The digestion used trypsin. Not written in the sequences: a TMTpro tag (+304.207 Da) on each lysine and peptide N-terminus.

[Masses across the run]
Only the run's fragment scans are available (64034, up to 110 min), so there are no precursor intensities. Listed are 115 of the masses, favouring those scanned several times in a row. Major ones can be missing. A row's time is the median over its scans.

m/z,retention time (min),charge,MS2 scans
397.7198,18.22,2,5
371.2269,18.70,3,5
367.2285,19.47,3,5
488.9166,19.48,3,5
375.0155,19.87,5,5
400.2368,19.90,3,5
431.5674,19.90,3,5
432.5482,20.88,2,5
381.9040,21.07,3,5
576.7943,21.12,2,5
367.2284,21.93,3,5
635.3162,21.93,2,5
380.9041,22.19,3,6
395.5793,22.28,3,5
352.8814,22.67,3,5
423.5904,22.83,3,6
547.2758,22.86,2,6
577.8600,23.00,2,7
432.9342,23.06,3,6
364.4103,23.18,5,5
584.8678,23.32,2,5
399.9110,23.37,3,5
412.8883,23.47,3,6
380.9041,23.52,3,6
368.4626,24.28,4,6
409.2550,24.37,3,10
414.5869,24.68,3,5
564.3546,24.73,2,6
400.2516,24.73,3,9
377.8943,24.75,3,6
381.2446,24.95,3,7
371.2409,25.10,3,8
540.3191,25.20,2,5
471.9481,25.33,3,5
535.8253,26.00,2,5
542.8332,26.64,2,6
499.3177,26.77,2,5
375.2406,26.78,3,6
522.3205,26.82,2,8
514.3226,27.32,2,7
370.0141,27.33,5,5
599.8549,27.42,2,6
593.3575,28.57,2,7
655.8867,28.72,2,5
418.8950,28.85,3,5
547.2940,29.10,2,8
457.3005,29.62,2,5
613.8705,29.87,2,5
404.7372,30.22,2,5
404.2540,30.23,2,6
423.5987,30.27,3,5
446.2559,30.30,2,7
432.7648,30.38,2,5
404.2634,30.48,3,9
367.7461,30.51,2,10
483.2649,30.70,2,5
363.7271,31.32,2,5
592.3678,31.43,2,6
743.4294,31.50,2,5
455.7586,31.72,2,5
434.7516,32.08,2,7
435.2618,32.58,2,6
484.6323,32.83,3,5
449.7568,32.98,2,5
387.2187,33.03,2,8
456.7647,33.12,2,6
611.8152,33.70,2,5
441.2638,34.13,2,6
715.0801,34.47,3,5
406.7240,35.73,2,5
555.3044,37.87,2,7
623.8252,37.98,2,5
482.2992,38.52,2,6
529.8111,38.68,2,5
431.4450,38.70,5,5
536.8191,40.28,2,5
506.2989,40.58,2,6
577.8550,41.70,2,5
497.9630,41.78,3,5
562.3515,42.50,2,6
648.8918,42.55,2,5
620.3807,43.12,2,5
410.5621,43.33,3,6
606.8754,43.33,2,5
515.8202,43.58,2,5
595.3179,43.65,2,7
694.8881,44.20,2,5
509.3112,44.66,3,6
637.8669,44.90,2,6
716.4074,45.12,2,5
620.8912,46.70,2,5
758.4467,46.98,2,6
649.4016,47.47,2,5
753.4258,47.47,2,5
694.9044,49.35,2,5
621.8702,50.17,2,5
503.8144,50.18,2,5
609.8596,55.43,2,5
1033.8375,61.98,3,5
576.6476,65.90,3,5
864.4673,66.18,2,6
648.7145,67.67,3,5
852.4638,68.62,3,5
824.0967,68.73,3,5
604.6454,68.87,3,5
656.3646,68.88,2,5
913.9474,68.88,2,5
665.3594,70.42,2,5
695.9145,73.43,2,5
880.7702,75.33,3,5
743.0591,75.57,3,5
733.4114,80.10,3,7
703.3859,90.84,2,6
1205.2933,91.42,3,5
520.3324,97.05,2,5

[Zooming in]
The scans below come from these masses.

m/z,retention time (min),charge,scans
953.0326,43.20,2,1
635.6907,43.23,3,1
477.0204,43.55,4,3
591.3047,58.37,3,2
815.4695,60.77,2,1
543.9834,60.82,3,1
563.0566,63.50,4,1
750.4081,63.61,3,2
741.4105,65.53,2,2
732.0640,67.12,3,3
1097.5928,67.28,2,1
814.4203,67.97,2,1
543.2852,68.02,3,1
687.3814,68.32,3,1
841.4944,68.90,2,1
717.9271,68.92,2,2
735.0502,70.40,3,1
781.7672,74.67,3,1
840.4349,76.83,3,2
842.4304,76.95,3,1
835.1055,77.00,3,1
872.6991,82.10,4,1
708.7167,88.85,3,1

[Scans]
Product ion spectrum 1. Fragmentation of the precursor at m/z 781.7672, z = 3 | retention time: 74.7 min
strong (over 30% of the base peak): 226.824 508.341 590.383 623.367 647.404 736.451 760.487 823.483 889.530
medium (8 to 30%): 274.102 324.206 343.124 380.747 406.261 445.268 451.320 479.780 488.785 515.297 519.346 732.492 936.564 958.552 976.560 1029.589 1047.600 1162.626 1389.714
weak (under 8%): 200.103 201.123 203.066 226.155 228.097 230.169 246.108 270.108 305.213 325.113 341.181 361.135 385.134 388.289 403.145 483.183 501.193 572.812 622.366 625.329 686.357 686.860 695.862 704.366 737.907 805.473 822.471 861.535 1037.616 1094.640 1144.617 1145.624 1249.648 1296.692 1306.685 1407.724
Peaks accounted for: 201.123 [int IS], 203.066 [int DS], 228.097 [int SGT-H2O], 246.108 [int SGT], 274.102 [int SAD], 305.213 [cleaved tag], 361.135 [int SADS], 403.145 [int ESAD], 406.261 [b1], 451.320 [y1], 508.341 [y2], 519.346 [b2], 590.383 [b3], 623.367 [y3], 647.404 [b4], 732.492 [a5], 736.451 [y4], 760.487 [b5], 805.473 [y5-H2O], 823.483 [y5], 861.535 [a6], 889.530 [b6], 936.564 [y6], 958.552 [b7-H2O], 976.560 [b7], 1029.589 [b8-H2O], 1037.616 [y7], 1047.600 [b8], 1094.640 [y8], 1144.617 [b9-H2O], 1145.624 [b9-H2O M+1], 1162.626 [b9], 1249.648 [b10], 1296.692 [y10], 1306.685 [b11], 1389.714 [b12-H2O], 1407.724 [b12]
Likeliest peptide: TLAGLESADSGTISIDGK
Probability correct: 0.99
Alternatives: none close

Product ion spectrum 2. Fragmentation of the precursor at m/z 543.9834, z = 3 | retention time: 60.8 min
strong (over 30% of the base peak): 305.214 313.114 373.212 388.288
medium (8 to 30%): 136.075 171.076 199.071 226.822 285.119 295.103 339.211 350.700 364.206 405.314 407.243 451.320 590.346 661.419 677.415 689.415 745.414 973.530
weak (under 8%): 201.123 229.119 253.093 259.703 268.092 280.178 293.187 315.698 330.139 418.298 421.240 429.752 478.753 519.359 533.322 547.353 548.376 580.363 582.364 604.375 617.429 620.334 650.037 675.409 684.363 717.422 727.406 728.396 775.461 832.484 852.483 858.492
Peaks accounted for: 136.075 [immonium Y], 305.214 [cleaved tag], 339.211 [y3++], 418.298 [b1], 451.320 [y1], 533.322 [b2], 580.363 [y2], 590.346 [b3], 661.419 [a4], 677.415 [y3], 689.415 [b4], 852.483 [b5]
Likeliest peptide: LN[+0.9840]GVYTPEK
Probability correct: 0.99
Alternatives: none close

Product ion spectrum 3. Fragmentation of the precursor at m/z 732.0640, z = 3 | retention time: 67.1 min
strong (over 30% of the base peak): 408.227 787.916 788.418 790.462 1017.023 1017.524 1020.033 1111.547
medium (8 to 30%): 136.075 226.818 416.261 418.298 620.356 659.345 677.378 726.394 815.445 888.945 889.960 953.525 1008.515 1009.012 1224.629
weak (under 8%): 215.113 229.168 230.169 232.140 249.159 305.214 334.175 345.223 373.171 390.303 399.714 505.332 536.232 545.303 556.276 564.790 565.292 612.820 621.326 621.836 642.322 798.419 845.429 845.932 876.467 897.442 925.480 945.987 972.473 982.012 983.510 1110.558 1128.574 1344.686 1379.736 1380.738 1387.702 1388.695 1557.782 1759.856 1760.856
Peaks accounted for: 136.075 [immonium Y], 215.113 [y2-NH3], 232.140 [y2], 305.214 [cleaved tag], 334.175 [int GIY], 345.223 [y3], 373.171 [int SDGI], 390.303 [a1], 399.714 [y7-NH3++], 408.227 [y7++], 416.261 [y4], 418.298 [b1], 505.332 [b2], 545.303 [y5], 556.276 [y10-NH3++], 564.790 [y10++], 565.292 [y10++ M+1], 612.820 [y11-NH3++], 620.356 [b3], 621.326 [y11++], 642.322 [y6-NH3], 659.345 [y6], 677.378 [b4], 726.394 [precursor-NH3+++], 787.916 [y14++], 788.418 [y14++ M+1], 790.462 [b5], 798.419 [y7-NH3], 815.445 [y7], 845.429 [y15++], 845.932 [y15++ M+1], 888.945 [y16++], 889.960 [b13++], 925.480 [b14++], 953.525 [b6], 1110.558 [y10-H2O], 1111.547 [y10-NH3], 1128.574 [y10], 1224.629 [y11-NH3], 1379.736 [b10], 1380.738 [b10 M+1], 1387.702 [y12-NH3], 1388.695 [y12-NH3 M+1], 1759.856 [y16-NH3], 1760.856 [y16-NH3 M+1]
Likeliest peptide: LSDGIYLPTDRNEAIGR
Probability correct: 0.99
Alternatives: none close

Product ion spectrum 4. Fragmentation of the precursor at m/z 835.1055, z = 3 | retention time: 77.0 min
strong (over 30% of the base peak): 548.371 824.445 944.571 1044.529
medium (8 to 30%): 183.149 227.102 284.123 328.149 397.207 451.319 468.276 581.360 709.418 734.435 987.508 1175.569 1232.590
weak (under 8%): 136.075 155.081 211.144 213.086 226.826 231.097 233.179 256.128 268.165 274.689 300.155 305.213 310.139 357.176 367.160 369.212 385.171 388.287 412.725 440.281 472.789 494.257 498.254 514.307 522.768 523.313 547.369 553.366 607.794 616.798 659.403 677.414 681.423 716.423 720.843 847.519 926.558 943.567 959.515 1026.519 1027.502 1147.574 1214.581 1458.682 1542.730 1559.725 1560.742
Peaks accounted for: 136.075 [immonium Y], 155.081 [int GP], 183.149 [int PL-CO], 211.144 [int PL], 213.086 [int ET-H2O], 227.102 [int PE], 231.097 [int ET], 268.165 [int PLG], 274.689 [y2++], 284.123 [int GPE], 300.155 [int LGE], 305.213 [cleaved tag], 310.139 [int PET-H2O], 328.149 [int PET], 357.176 [int LQD], 369.212 [int TPLG], 385.171 [int GPET], 397.207 [int PLGE], 440.281 [a1], 451.319 [y1], 468.276 [b1], 472.789 [y6++], 494.257 [int PLGEP], 514.307 [y7-H2O++], 523.313 [y7++], 548.371 [y2], 553.366 [a2], 581.360 [b2], 659.403 [y3-H2O], 677.414 [y3], 681.423 [a3], 709.418 [b3], 716.423 [y4-H2O], 734.435 [y4], 824.445 [b4], 847.519 [y5], 926.558 [y6-H2O], 944.571 [y6], 959.515 [a5], 987.508 [b5], 1026.519 [b6-H2O], 1027.502 [b6-NH3], 1044.529 [b6], 1147.574 [a7], 1175.569 [b7], 1214.581 [b8-H2O], 1232.590 [b8], 1458.682 [b10], 1559.725 [b11]
Likeliest peptide: YLQDYGMGPETPLGEPK
Probability correct: 0.99
Alternatives: none close

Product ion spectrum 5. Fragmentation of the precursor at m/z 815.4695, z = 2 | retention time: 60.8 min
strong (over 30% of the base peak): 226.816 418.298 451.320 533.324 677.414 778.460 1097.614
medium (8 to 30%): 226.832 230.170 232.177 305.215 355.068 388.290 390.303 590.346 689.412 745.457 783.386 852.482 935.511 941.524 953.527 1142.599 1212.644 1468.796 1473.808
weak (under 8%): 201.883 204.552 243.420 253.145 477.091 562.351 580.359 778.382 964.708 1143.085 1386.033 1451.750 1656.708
Same neutral mass as scan 2, at another charge and at about the same time. Shared peaks include scan 2's b1, b2, b3, b4, b5, y1, y2 and y3.
Peaks accounted for: 305.215 [cleaved tag], 390.303 [a1], 418.298 [b1], 451.320 [y1], 533.324 [b2], 562.351 [a3], 580.359 [y2], 590.346 [b3], 677.414 [y3], 689.412 [b4], 778.460 [y4], 852.482 [b5], 935.511 [b6-H2O], 941.524 [y5], 953.527 [b6], 1097.614 [y7], 1212.644 [y8]
Likeliest peptide: LN[+0.9840]GVYTPEK
Probability correct: 0.99
Alternatives: none close

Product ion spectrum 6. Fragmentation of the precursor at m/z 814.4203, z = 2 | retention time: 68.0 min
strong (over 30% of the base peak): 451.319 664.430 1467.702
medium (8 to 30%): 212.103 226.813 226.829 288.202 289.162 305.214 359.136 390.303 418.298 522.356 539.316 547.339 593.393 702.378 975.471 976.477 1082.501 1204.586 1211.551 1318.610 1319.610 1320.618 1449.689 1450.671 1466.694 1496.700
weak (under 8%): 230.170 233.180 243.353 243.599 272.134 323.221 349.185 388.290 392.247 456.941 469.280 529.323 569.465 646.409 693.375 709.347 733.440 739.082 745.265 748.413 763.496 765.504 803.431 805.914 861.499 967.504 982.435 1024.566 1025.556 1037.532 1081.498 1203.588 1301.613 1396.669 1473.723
Peaks accounted for: 272.134 [y2-NH3], 289.162 [y2], 305.214 [cleaved tag], 390.303 [a1], 418.298 [b1], 547.339 [b2], 646.409 [b3], 733.440 [b4], 805.914 [precursor-NH3++], 861.499 [b5], 982.435 [y7], 1024.566 [b6], 1081.498 [y8]
Likeliest peptide: IEVSQYWENR
Probability correct: 0.90
Alternatives: none close
Probably mixed in: SFYTGDLDDPNM[+15.9949]VAAAK [z=3] - 451.319 [y1], 522.356 [y2], 539.316 [b2], 593.393 [y3], 664.430 [y4], 702.378 [b3], 763.496 [y5], 975.471 [b6], 1203.588 [b8], 1318.610 [b9]

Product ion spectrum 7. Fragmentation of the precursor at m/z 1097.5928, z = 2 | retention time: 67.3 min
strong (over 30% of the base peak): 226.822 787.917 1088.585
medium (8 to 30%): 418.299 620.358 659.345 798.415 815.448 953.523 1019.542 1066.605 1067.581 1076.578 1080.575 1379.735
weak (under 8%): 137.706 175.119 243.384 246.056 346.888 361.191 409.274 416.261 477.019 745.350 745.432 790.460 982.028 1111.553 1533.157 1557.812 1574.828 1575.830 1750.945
Same neutral mass as scan 3, in a different charge state and at about the same time. The peaks in common include that scan's b3, b5, b6, b10, y4, y6, y7 and y14++.
Peaks accounted for: 175.119 [y1], 416.261 [y4], 418.299 [b1], 620.358 [b3], 659.345 [y6], 787.917 [y14++], 790.460 [b5], 798.415 [y7-NH3], 815.448 [y7], 953.523 [b6], 982.028 [b15++], 1066.605 [b7], 1088.585 [precursor-H2O++], 1111.553 [y10-NH3], 1379.735 [b10], 1557.812 [y14-NH3], 1574.828 [y14], 1575.830 [y14 M+1]
Likeliest peptide: LSDGIYLPTDRNEAIGR
Probability correct: 0.99
Alternatives: none close

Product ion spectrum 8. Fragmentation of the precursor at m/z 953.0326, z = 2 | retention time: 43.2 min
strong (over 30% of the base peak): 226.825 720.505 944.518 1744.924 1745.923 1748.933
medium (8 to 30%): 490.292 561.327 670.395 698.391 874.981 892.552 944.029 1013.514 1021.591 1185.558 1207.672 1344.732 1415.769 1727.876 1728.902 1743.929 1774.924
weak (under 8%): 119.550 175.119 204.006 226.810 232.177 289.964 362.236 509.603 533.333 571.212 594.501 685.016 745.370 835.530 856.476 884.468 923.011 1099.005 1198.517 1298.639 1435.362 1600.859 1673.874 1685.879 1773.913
Peaks accounted for: 175.119 [y1], 362.236 [b1], 490.292 [b2], 533.333 [a3], 561.327 [b3], 670.395 [a4], 698.391 [b4], 720.505 [y3], 835.530 [y4], 856.476 [a5], 884.468 [b5], 892.552 [y5], 944.029 [precursor-H2O++], 944.518 [precursor-NH3++], 1013.514 [b6], 1021.591 [y6], 1185.558 [b8], 1207.672 [y7], 1298.639 [b9], 1344.732 [y8], 1415.769 [y9]
Likeliest peptide: GQAHWEGDIKR
Probability correct: 0.99
Alternatives: none close

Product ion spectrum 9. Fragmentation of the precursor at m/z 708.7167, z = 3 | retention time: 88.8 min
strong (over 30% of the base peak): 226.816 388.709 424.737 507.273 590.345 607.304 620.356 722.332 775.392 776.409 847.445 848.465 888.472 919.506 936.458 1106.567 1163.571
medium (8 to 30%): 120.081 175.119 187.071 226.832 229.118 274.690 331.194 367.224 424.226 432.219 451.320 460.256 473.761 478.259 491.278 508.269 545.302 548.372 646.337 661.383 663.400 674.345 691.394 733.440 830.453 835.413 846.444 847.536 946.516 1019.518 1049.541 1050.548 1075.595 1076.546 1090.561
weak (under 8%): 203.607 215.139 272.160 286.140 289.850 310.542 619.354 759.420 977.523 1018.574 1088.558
Peaks accounted for: 175.119 [y1], 272.160 [int GIT], 286.140 [int N[+0.9840]AV], 460.256 [y4-H2O], 478.259 [y4], 507.273 [b2], 607.304 [y5], 620.356 [b3], 722.332 [y6], 733.440 [b4], 830.453 [b5-H2O], 835.413 [y7], 848.465 [b5], 919.506 [b6], 936.458 [y8], 1018.574 [b7], 1049.541 [y9], 1050.548 [y9 M+1], 1075.595 [b8], 1088.558 [y10-H2O], 1106.567 [y10]
Likeliest peptide: SDILN[+0.9840]AVGITLDETTTR
Probability correct: 0.99
Alternatives: none close

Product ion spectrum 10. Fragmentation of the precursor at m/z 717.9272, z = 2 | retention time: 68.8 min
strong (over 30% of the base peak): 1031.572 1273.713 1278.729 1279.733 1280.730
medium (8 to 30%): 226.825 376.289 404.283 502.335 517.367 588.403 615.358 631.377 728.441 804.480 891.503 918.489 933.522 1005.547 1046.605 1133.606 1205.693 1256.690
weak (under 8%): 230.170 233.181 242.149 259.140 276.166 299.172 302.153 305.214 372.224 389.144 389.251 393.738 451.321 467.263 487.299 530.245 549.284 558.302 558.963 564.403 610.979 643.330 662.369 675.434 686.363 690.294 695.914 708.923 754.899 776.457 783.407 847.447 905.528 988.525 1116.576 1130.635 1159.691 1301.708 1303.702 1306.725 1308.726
Peaks accounted for: 259.140 [y2-NH3], 276.166 [y2], 305.214 [cleaved tag], 372.224 [y3-NH3], 376.289 [a1], 389.251 [y3], 404.283 [b1], 502.335 [y4], 517.367 [b2], 588.403 [b3], 631.377 [y5], 675.434 [b4], 708.923 [precursor-H2O++], 804.480 [b5], 847.447 [y7], 905.528 [a6], 918.489 [y8], 933.522 [b6], 1031.572 [y9], 1046.605 [b7], 1159.691 [b8]
Likeliest peptide: VLASEEILTR
Probability correct: 0.99
Alternatives: none close

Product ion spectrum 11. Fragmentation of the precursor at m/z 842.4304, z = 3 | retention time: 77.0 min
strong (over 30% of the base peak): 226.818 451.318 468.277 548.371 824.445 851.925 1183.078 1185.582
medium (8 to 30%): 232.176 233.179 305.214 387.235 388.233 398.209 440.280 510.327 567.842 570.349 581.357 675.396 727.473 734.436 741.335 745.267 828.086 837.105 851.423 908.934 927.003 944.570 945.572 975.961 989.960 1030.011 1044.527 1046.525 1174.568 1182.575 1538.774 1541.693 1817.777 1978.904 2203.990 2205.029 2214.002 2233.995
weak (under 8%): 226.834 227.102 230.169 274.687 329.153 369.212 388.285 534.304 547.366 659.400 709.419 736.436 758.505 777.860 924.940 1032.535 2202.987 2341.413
Compared with scan 4, the neutral mass is about 21.97 Da heavier. Shared peaks include that scan's b3, b4, b6, y1, y2, y2++, y4 and y6.
Peaks accounted for: 274.687 [y2++], 305.214 [cleaved tag], 369.212 [int TPLG], 440.280 [a1], 451.318 [y1], 468.277 [b1], 548.371 [y2], 581.357 [b2], 659.400 [y3-H2O], 709.419 [b3], 734.436 [y4], 824.445 [b4], 851.423 [y13++], 851.925 [y13++ M+1], 908.934 [y14++], 944.570 [y6], 945.572 [y6 M+1], 1044.527 [b6], 1538.774 [y12]
Likeliest peptide: YLQDYGMGPETPLGEPK with a sodium ion in place of a proton (+21.982 Da); the site is not settled
Probability correct: 0.90
Alternatives: none close

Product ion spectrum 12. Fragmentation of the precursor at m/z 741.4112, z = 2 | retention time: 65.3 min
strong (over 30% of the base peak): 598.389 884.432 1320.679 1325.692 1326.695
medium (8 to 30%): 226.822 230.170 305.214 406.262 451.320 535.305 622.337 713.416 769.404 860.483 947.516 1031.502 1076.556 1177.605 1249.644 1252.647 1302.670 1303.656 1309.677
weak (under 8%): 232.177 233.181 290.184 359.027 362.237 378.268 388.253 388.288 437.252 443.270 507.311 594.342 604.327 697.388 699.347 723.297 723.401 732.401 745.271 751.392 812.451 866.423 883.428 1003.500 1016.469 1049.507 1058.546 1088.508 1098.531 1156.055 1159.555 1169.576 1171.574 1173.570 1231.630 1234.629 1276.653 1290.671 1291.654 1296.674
Peaks accounted for: 305.214 [cleaved tag], 378.268 [a1], 406.262 [b1], 451.320 [y1], 507.311 [a2], 535.305 [b2], 594.342 [a3], 598.389 [y2], 604.327 [b3-H2O], 622.337 [b3], 713.416 [y3], 732.401 [precursor-H2O++], 751.392 [b4-H2O], 769.404 [b4], 860.483 [y4], 866.423 [b5-H2O], 884.432 [b5], 947.516 [y5], 1003.500 [a6], 1031.502 [b6], 1058.546 [y6-H2O], 1076.556 [y6]
Likeliest peptide: TESFDFK
Probability correct: 0.99
Alternatives: none close

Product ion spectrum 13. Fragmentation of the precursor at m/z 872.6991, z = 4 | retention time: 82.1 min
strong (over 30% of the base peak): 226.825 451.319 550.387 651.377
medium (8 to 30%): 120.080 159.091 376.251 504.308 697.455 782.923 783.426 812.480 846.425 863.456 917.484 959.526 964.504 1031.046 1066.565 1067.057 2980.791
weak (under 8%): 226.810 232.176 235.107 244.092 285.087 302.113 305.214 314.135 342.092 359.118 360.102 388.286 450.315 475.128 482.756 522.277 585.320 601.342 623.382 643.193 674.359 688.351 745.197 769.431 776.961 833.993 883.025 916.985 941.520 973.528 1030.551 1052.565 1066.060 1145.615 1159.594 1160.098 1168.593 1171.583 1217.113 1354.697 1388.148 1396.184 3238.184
Peaks accounted for: 120.080 [immonium F], 159.091 [immonium W], 244.092 [int NE], 302.113 [int WD], 305.214 [cleaved tag], 314.135 [int PDT], 359.118 [int DNE], 376.251 [b1], 451.319 [y1], 504.308 [b2], 550.387 [y2], 601.342 [int PYIAR], 623.382 [a3], 651.377 [b3], 697.455 [y3], 782.923 [b11++], 783.426 [b11++ M+1], 812.480 [y4], 846.425 [b5-NH3], 863.456 [b5], 916.985 [b14++], 917.484 [b14++ M+1], 941.520 [y5], 964.504 [b6], 973.528 [b15++], 1031.046 [b16++], 1066.565 [b17++], 1159.594 [b18++], 1160.098 [b18++ M+1], 1217.113 [b19++]
Likeliest peptide: AQFPDTPYIARPGNIN[+0.9840]AWDNEDFVK
Probability correct: 0.65
Alternatives: AQFPDTPYIARPGNINAWDN[+0.9840]EDFVK (confidence 0.25)

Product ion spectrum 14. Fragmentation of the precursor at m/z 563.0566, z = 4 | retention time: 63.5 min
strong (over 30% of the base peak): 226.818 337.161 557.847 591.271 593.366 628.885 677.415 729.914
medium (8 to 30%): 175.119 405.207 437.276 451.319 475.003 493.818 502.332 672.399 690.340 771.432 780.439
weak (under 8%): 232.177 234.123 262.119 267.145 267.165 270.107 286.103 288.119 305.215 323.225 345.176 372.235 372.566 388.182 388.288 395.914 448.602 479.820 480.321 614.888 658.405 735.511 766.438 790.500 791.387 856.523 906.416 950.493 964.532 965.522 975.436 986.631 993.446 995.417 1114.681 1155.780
Peaks accounted for: 175.119 [y1], 270.107 [int GET-H2O], 288.119 [int GET], 305.215 [cleaved tag], 337.161 [y6-NH3++], 388.182 [y3-NH3], 405.207 [y3], 437.276 [b5++], 493.818 [b6++], 557.847 [b7++], 591.271 [y5], 593.366 [b8++], 628.885 [b9++], 672.399 [b10++], 690.340 [y6], 729.914 [b11++], 771.432 [b12-H2O++], 780.439 [b12++], 791.387 [y7], 856.523 [b5-NH3], 906.416 [y8], 975.436 [y9-H2O], 986.631 [b6], 993.446 [y9], 1114.681 [b7]
Likeliest peptide: LRELGIQAASDTVGETER
Probability correct: 0.99
Alternatives: none close

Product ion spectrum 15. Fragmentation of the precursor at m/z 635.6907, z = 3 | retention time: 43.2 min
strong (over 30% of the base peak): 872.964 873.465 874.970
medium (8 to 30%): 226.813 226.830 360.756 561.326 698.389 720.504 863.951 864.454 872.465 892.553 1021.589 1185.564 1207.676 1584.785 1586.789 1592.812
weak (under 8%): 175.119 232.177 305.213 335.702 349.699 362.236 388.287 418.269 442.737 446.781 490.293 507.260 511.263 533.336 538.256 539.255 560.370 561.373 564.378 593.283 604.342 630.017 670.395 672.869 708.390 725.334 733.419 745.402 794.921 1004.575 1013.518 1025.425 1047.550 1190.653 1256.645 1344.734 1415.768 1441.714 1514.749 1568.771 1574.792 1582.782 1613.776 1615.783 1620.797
The same neutral mass as scan 8, at another charge and at about the same time. The peaks in common include that scan's b8, y1, y3, y5, y6, y7, y8 and y9.
Peaks accounted for: 175.119 [y1], 305.213 [cleaved tag], 349.699 [b4++], 360.756 [y3++], 362.236 [b1], 418.269 [y4++], 442.737 [b5++], 446.781 [y5++], 490.293 [b2], 507.260 [b6++], 533.336 [a3], 561.326 [b3], 593.283 [b8++], 604.342 [y7++], 630.017 [precursor-NH3+++], 670.395 [a4], 672.869 [y8++], 698.389 [b4], 708.390 [y9++], 720.504 [y3], 892.553 [y5], 1004.575 [y6-NH3], 1013.518 [b6], 1021.589 [y6], 1185.564 [b8], 1190.653 [y7-NH3], 1207.676 [y7], 1344.734 [y8], 1415.768 [y9]
Likeliest peptide: GQAHWEGDIKR
Probability correct: 0.99
Alternatives: none close

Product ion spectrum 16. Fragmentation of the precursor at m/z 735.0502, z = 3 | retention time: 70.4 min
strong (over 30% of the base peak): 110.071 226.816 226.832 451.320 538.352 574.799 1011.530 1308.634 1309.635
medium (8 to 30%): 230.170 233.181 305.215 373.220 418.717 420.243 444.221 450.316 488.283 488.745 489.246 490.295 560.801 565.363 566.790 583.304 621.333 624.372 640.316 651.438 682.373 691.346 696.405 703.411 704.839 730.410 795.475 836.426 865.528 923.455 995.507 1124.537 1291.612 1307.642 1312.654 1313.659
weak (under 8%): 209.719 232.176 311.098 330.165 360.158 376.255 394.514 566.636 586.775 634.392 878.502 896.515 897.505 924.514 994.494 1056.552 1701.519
Peaks accounted for: 110.071 [immonium H], 305.215 [cleaved tag], 330.165 [int TLD], 360.158 [int MEV], 420.243 [b1], 451.320 [y1], 565.363 [y2], 574.799 [b7++], 583.304 [b2], 640.316 [b8++], 682.373 [b3], 696.405 [y3], 704.839 [b9++], 795.475 [y4], 878.502 [b5-H2O], 924.514 [y5], 1011.530 [b6], 1307.642 [y8]
Likeliest peptide: N[+0.9840]YVTLDHMEVMNK
Probability correct: 0.99
Alternatives: none close

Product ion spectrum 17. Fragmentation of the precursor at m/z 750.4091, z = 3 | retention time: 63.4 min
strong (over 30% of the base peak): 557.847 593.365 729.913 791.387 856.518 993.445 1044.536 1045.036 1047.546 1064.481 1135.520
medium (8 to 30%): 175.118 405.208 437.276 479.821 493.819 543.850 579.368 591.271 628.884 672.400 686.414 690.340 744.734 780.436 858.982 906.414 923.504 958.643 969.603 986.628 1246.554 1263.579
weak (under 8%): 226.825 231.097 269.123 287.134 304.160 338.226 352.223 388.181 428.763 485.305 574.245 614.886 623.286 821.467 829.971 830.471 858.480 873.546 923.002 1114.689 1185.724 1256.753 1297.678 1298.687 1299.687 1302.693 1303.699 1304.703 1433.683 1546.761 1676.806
Same neutral mass as scan 14, at another charge and at about the same time. The peaks in common include that scan's b12++, y1, y3, y5, y6, y7, y8 and y9.
Peaks accounted for: 175.118 [y1], 231.097 [int ET], 287.134 [y2-NH3], 304.160 [y2], 352.223 [b3++], 388.181 [y3-NH3], 405.208 [y3], 428.763 [b5-NH3++], 437.276 [b5++], 485.305 [b6-NH3++], 493.819 [b6++], 557.847 [b7++], 574.245 [y5-NH3], 591.271 [y5], 593.365 [b8++], 623.286 [y12-H2O++], 628.884 [b9++], 672.400 [b10++], 686.414 [b3-NH3], 690.340 [y6], 729.913 [b11++], 744.734 [precursor-NH3+++], 780.436 [b12++], 791.387 [y7], 829.971 [b13++], 830.471 [b13++ M+1], 856.518 [b5-NH3], 858.480 [b14++], 858.982 [b14++ M+1], 873.546 [b5], 906.414 [y8], 923.002 [b15++], 923.504 [b15++ M+1], 969.603 [b6-NH3], 986.628 [b6], 993.445 [y9], 1064.481 [y10], 1114.689 [b7], 1135.520 [y11], 1185.724 [b8], 1246.554 [y12-NH3], 1256.753 [b9], 1263.579 [y12], 1433.683 [y14], 1546.761 [y15]
Likeliest peptide: LRELGIQAASDTVGETER
Probability correct: 0.99
Alternatives: none close

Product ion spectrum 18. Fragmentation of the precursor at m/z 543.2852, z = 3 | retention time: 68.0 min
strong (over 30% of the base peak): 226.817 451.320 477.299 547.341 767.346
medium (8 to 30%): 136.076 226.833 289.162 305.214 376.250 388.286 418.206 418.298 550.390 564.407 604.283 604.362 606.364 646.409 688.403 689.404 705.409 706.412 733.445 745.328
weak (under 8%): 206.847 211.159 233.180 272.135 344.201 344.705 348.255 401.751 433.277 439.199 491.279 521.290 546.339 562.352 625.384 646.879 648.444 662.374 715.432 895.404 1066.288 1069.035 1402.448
Same neutral mass as scan 6, at another charge and at about the same time. The peaks in common include scan 6's b1, b2, b3, b4 and y2.
Peaks accounted for: 136.076 [immonium Y], 272.135 [y2-NH3], 289.162 [y2], 305.214 [cleaved tag], 418.206 [y3], 418.298 [b1], 439.199 [y6-H2O++], 547.341 [b2], 604.283 [y4], 646.409 [b3], 715.432 [b4-H2O], 733.445 [b4], 767.346 [y5], 895.404 [y6]
Likeliest peptide: IEVSQYWENR
Probability correct: 0.99
Alternatives: none close

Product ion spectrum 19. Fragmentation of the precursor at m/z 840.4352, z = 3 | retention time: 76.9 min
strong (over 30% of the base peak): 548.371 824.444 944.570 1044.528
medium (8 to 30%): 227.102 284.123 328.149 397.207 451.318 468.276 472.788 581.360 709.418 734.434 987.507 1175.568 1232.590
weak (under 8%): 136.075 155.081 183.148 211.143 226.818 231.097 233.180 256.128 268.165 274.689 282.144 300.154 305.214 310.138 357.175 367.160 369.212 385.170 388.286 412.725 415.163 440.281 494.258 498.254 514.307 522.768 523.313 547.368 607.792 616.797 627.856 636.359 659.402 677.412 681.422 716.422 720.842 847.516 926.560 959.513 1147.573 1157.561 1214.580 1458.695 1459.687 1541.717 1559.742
Compared with scan 4, the neutral mass is about 15.99 Da heavier. The peaks in common include scan 4's y2, y2++, y3, y4, y5, y6, y6++ and y7++.
Peaks accounted for: 136.075 [immonium Y], 183.148 [int PL-CO], 211.143 [int PL], 227.102 [int EP], 231.097 [int ET], 268.165 [int PLG], 274.689 [y2++], 282.144 [int LGE-H2O], 284.123 [int GEP], 300.154 [int LGE], 305.214 [cleaved tag], 310.138 [int ETP-H2O], 328.149 [int ETP], 357.175 [int LQD], 369.212 [int TPLG], 397.207 [int PLGE], 440.281 [a1], 451.318 [y1], 468.276 [b1], 472.788 [y6++], 494.258 [int PLGEP], 514.307 [y7-H2O++], 523.313 [y7++], 548.371 [y2], 581.360 [b2], 659.402 [y3-H2O], 677.412 [y3], 681.422 [a3], 709.418 [b3], 716.422 [y4-H2O], 734.434 [y4], 824.444 [b4], 847.516 [y5], 926.560 [y6-H2O], 944.570 [y6], 959.513 [a5], 987.507 [b5], 1044.528 [b6], 1147.573 [a7], 1157.561 [b7-H2O], 1175.568 [b7], 1214.580 [b8-H2O], 1232.590 [b8]
Likeliest peptide: YLQDYGMGP[+15.9949]ETPLGEPK
Probability correct: 0.65
Alternatives: YLQDYGM[+15.9949]GPETPLGEPK (confidence 0.30)

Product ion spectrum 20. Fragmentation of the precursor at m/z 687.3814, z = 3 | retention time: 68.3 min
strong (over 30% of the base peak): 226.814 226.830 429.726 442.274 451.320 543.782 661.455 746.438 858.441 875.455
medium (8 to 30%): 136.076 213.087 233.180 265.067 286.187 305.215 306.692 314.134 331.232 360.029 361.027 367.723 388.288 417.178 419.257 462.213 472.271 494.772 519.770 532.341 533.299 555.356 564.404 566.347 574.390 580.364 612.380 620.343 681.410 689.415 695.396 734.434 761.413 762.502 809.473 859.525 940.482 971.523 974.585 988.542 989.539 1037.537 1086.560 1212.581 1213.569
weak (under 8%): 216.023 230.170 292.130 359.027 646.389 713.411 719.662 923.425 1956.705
Peaks accounted for: 213.087 [int DP], 305.215 [cleaved tag], 306.692 [b3++], 314.134 [int PDT], 331.232 [y3++], 417.178 [int LGMD], 429.726 [b5++], 442.274 [b1], 451.320 [y1], 543.782 [b7++], 555.356 [b2], 564.404 [y2], 612.380 [b3], 661.455 [y3], 762.502 [y4], 858.441 [b5], 859.525 [y5-H2O], 971.523 [b6], 974.585 [y6], 1086.560 [b7]
Likeliest peptide: HLGMDIDPDTPLK
Probability correct: 0.99
Alternatives: none close
Probably mixed in: NNLDNLVYQTEK [z=3] - 533.299 [b2], 580.364 [y2], 646.389 [b3], 681.410 [y3], 761.413 [b4], 809.473 [y4], 875.455 [b5], 988.542 [b6]

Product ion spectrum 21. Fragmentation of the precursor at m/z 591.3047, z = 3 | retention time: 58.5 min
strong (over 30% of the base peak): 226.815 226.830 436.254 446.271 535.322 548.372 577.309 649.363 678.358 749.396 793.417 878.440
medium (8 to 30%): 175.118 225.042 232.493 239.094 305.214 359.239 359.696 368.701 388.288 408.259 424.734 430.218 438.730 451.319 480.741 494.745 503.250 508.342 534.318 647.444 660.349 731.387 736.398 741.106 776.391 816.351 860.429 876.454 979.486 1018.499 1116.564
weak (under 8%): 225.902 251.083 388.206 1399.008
Peaks accounted for: 175.118 [y1], 305.214 [cleaved tag], 359.239 [y3], 408.259 [a1], 436.254 [b1], 446.271 [y4], 535.322 [b2], 577.309 [y5], 649.363 [b3], 660.349 [y6-H2O], 678.358 [y6], 731.387 [y7-H2O], 736.398 [b4], 749.396 [y7], 776.391 [b5-NH3], 793.417 [b5], 860.429 [y8-H2O], 876.454 [b6-H2O], 878.440 [y8], 979.486 [y9], 1018.499 [y10-H2O]
Likeliest peptide: MVNSGTEATMSAIR
Probability correct: 0.99
Alternatives: none close

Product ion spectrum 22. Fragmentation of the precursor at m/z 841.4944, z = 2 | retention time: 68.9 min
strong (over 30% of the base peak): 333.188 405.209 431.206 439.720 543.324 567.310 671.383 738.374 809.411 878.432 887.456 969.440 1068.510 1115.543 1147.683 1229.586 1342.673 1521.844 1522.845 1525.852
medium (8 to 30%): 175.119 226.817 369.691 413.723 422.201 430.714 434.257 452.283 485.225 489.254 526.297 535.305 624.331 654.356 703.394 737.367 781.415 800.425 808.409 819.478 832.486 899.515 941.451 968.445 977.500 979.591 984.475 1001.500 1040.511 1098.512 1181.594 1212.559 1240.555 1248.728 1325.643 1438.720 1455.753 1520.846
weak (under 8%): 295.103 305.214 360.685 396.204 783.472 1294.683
Peaks accounted for: 175.119 [y1], 305.214 [cleaved tag], 434.257 [b1], 535.305 [b2], 703.394 [b4], 783.472 [y7], 832.486 [precursor-H2O++], 899.515 [b6], 979.591 [y9], 1147.683 [y11], 1248.728 [y12]
Likeliest peptide: ETPAPVPTLSPLR
Probability correct: 0.90
Alternatives: none close

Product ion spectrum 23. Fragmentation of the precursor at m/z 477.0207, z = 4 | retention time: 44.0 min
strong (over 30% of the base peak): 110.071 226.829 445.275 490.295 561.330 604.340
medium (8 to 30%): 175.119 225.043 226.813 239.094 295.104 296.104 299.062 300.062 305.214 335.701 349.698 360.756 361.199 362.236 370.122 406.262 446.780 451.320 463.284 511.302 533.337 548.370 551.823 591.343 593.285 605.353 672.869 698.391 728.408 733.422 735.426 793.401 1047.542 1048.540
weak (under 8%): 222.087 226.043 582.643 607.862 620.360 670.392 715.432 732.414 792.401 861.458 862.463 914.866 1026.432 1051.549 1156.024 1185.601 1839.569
The same neutral mass as scan 8, in a different charge state. Recurring here: that scan's b1, b2, b3, b4 and y1.
Peaks accounted for: 110.071 [immonium H], 175.119 [y1], 305.214 [cleaved tag], 349.698 [b4++], 360.756 [y3++], 362.236 [b1], 446.780 [y5++], 490.295 [b2], 511.302 [y6++], 533.337 [a3], 561.330 [b3], 593.285 [b8++], 604.340 [y7++], 670.392 [a4], 672.869 [y8++], 698.391 [b4]
Likeliest peptide: GQAHWEGDIKR
Probability correct: 0.99
Alternatives: none close

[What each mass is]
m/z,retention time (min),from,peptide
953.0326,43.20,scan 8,GQAHWEGDIKR
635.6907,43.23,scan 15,GQAHWEGDIKR
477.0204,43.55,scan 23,GQAHWEGDIKR
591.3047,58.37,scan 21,MVNSGTEATMSAIR
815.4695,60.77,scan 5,LN[+0.9840]GVYTPEK
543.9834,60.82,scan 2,LN[+0.9840]GVYTPEK
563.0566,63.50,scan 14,LRELGIQAASDTVGETER
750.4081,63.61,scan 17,LRELGIQAASDTVGETER
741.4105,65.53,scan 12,TESFDFK
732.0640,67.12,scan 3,LSDGIYLPTDRNEAIGR
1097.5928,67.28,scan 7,LSDGIYLPTDRNEAIGR
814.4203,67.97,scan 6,IEVSQYWENR
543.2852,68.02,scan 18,IEVSQYWENR
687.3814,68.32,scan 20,HLGMDIDPDTPLK
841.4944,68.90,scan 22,ETPAPVPTLSPLR
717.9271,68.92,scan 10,VLASEEILTR
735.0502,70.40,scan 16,N[+0.9840]YVTLDHMEVMNK
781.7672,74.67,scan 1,TLAGLESADSGTISIDGK
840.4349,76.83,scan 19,YLQDYGMGP[+15.9949]ETPLGEPK (site uncertain)
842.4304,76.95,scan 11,YLQDYGMGPETPLGEPK + a sodium ion in place of a proton (+21.982 Da) (site open)
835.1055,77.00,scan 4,YLQDYGMGPETPLGEPK
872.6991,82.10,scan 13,AQFPDTPYIARPGNIN[+0.9840]AWDNEDFVK (site uncertain)
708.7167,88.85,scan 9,SDILN[+0.9840]AVGITLDETTTR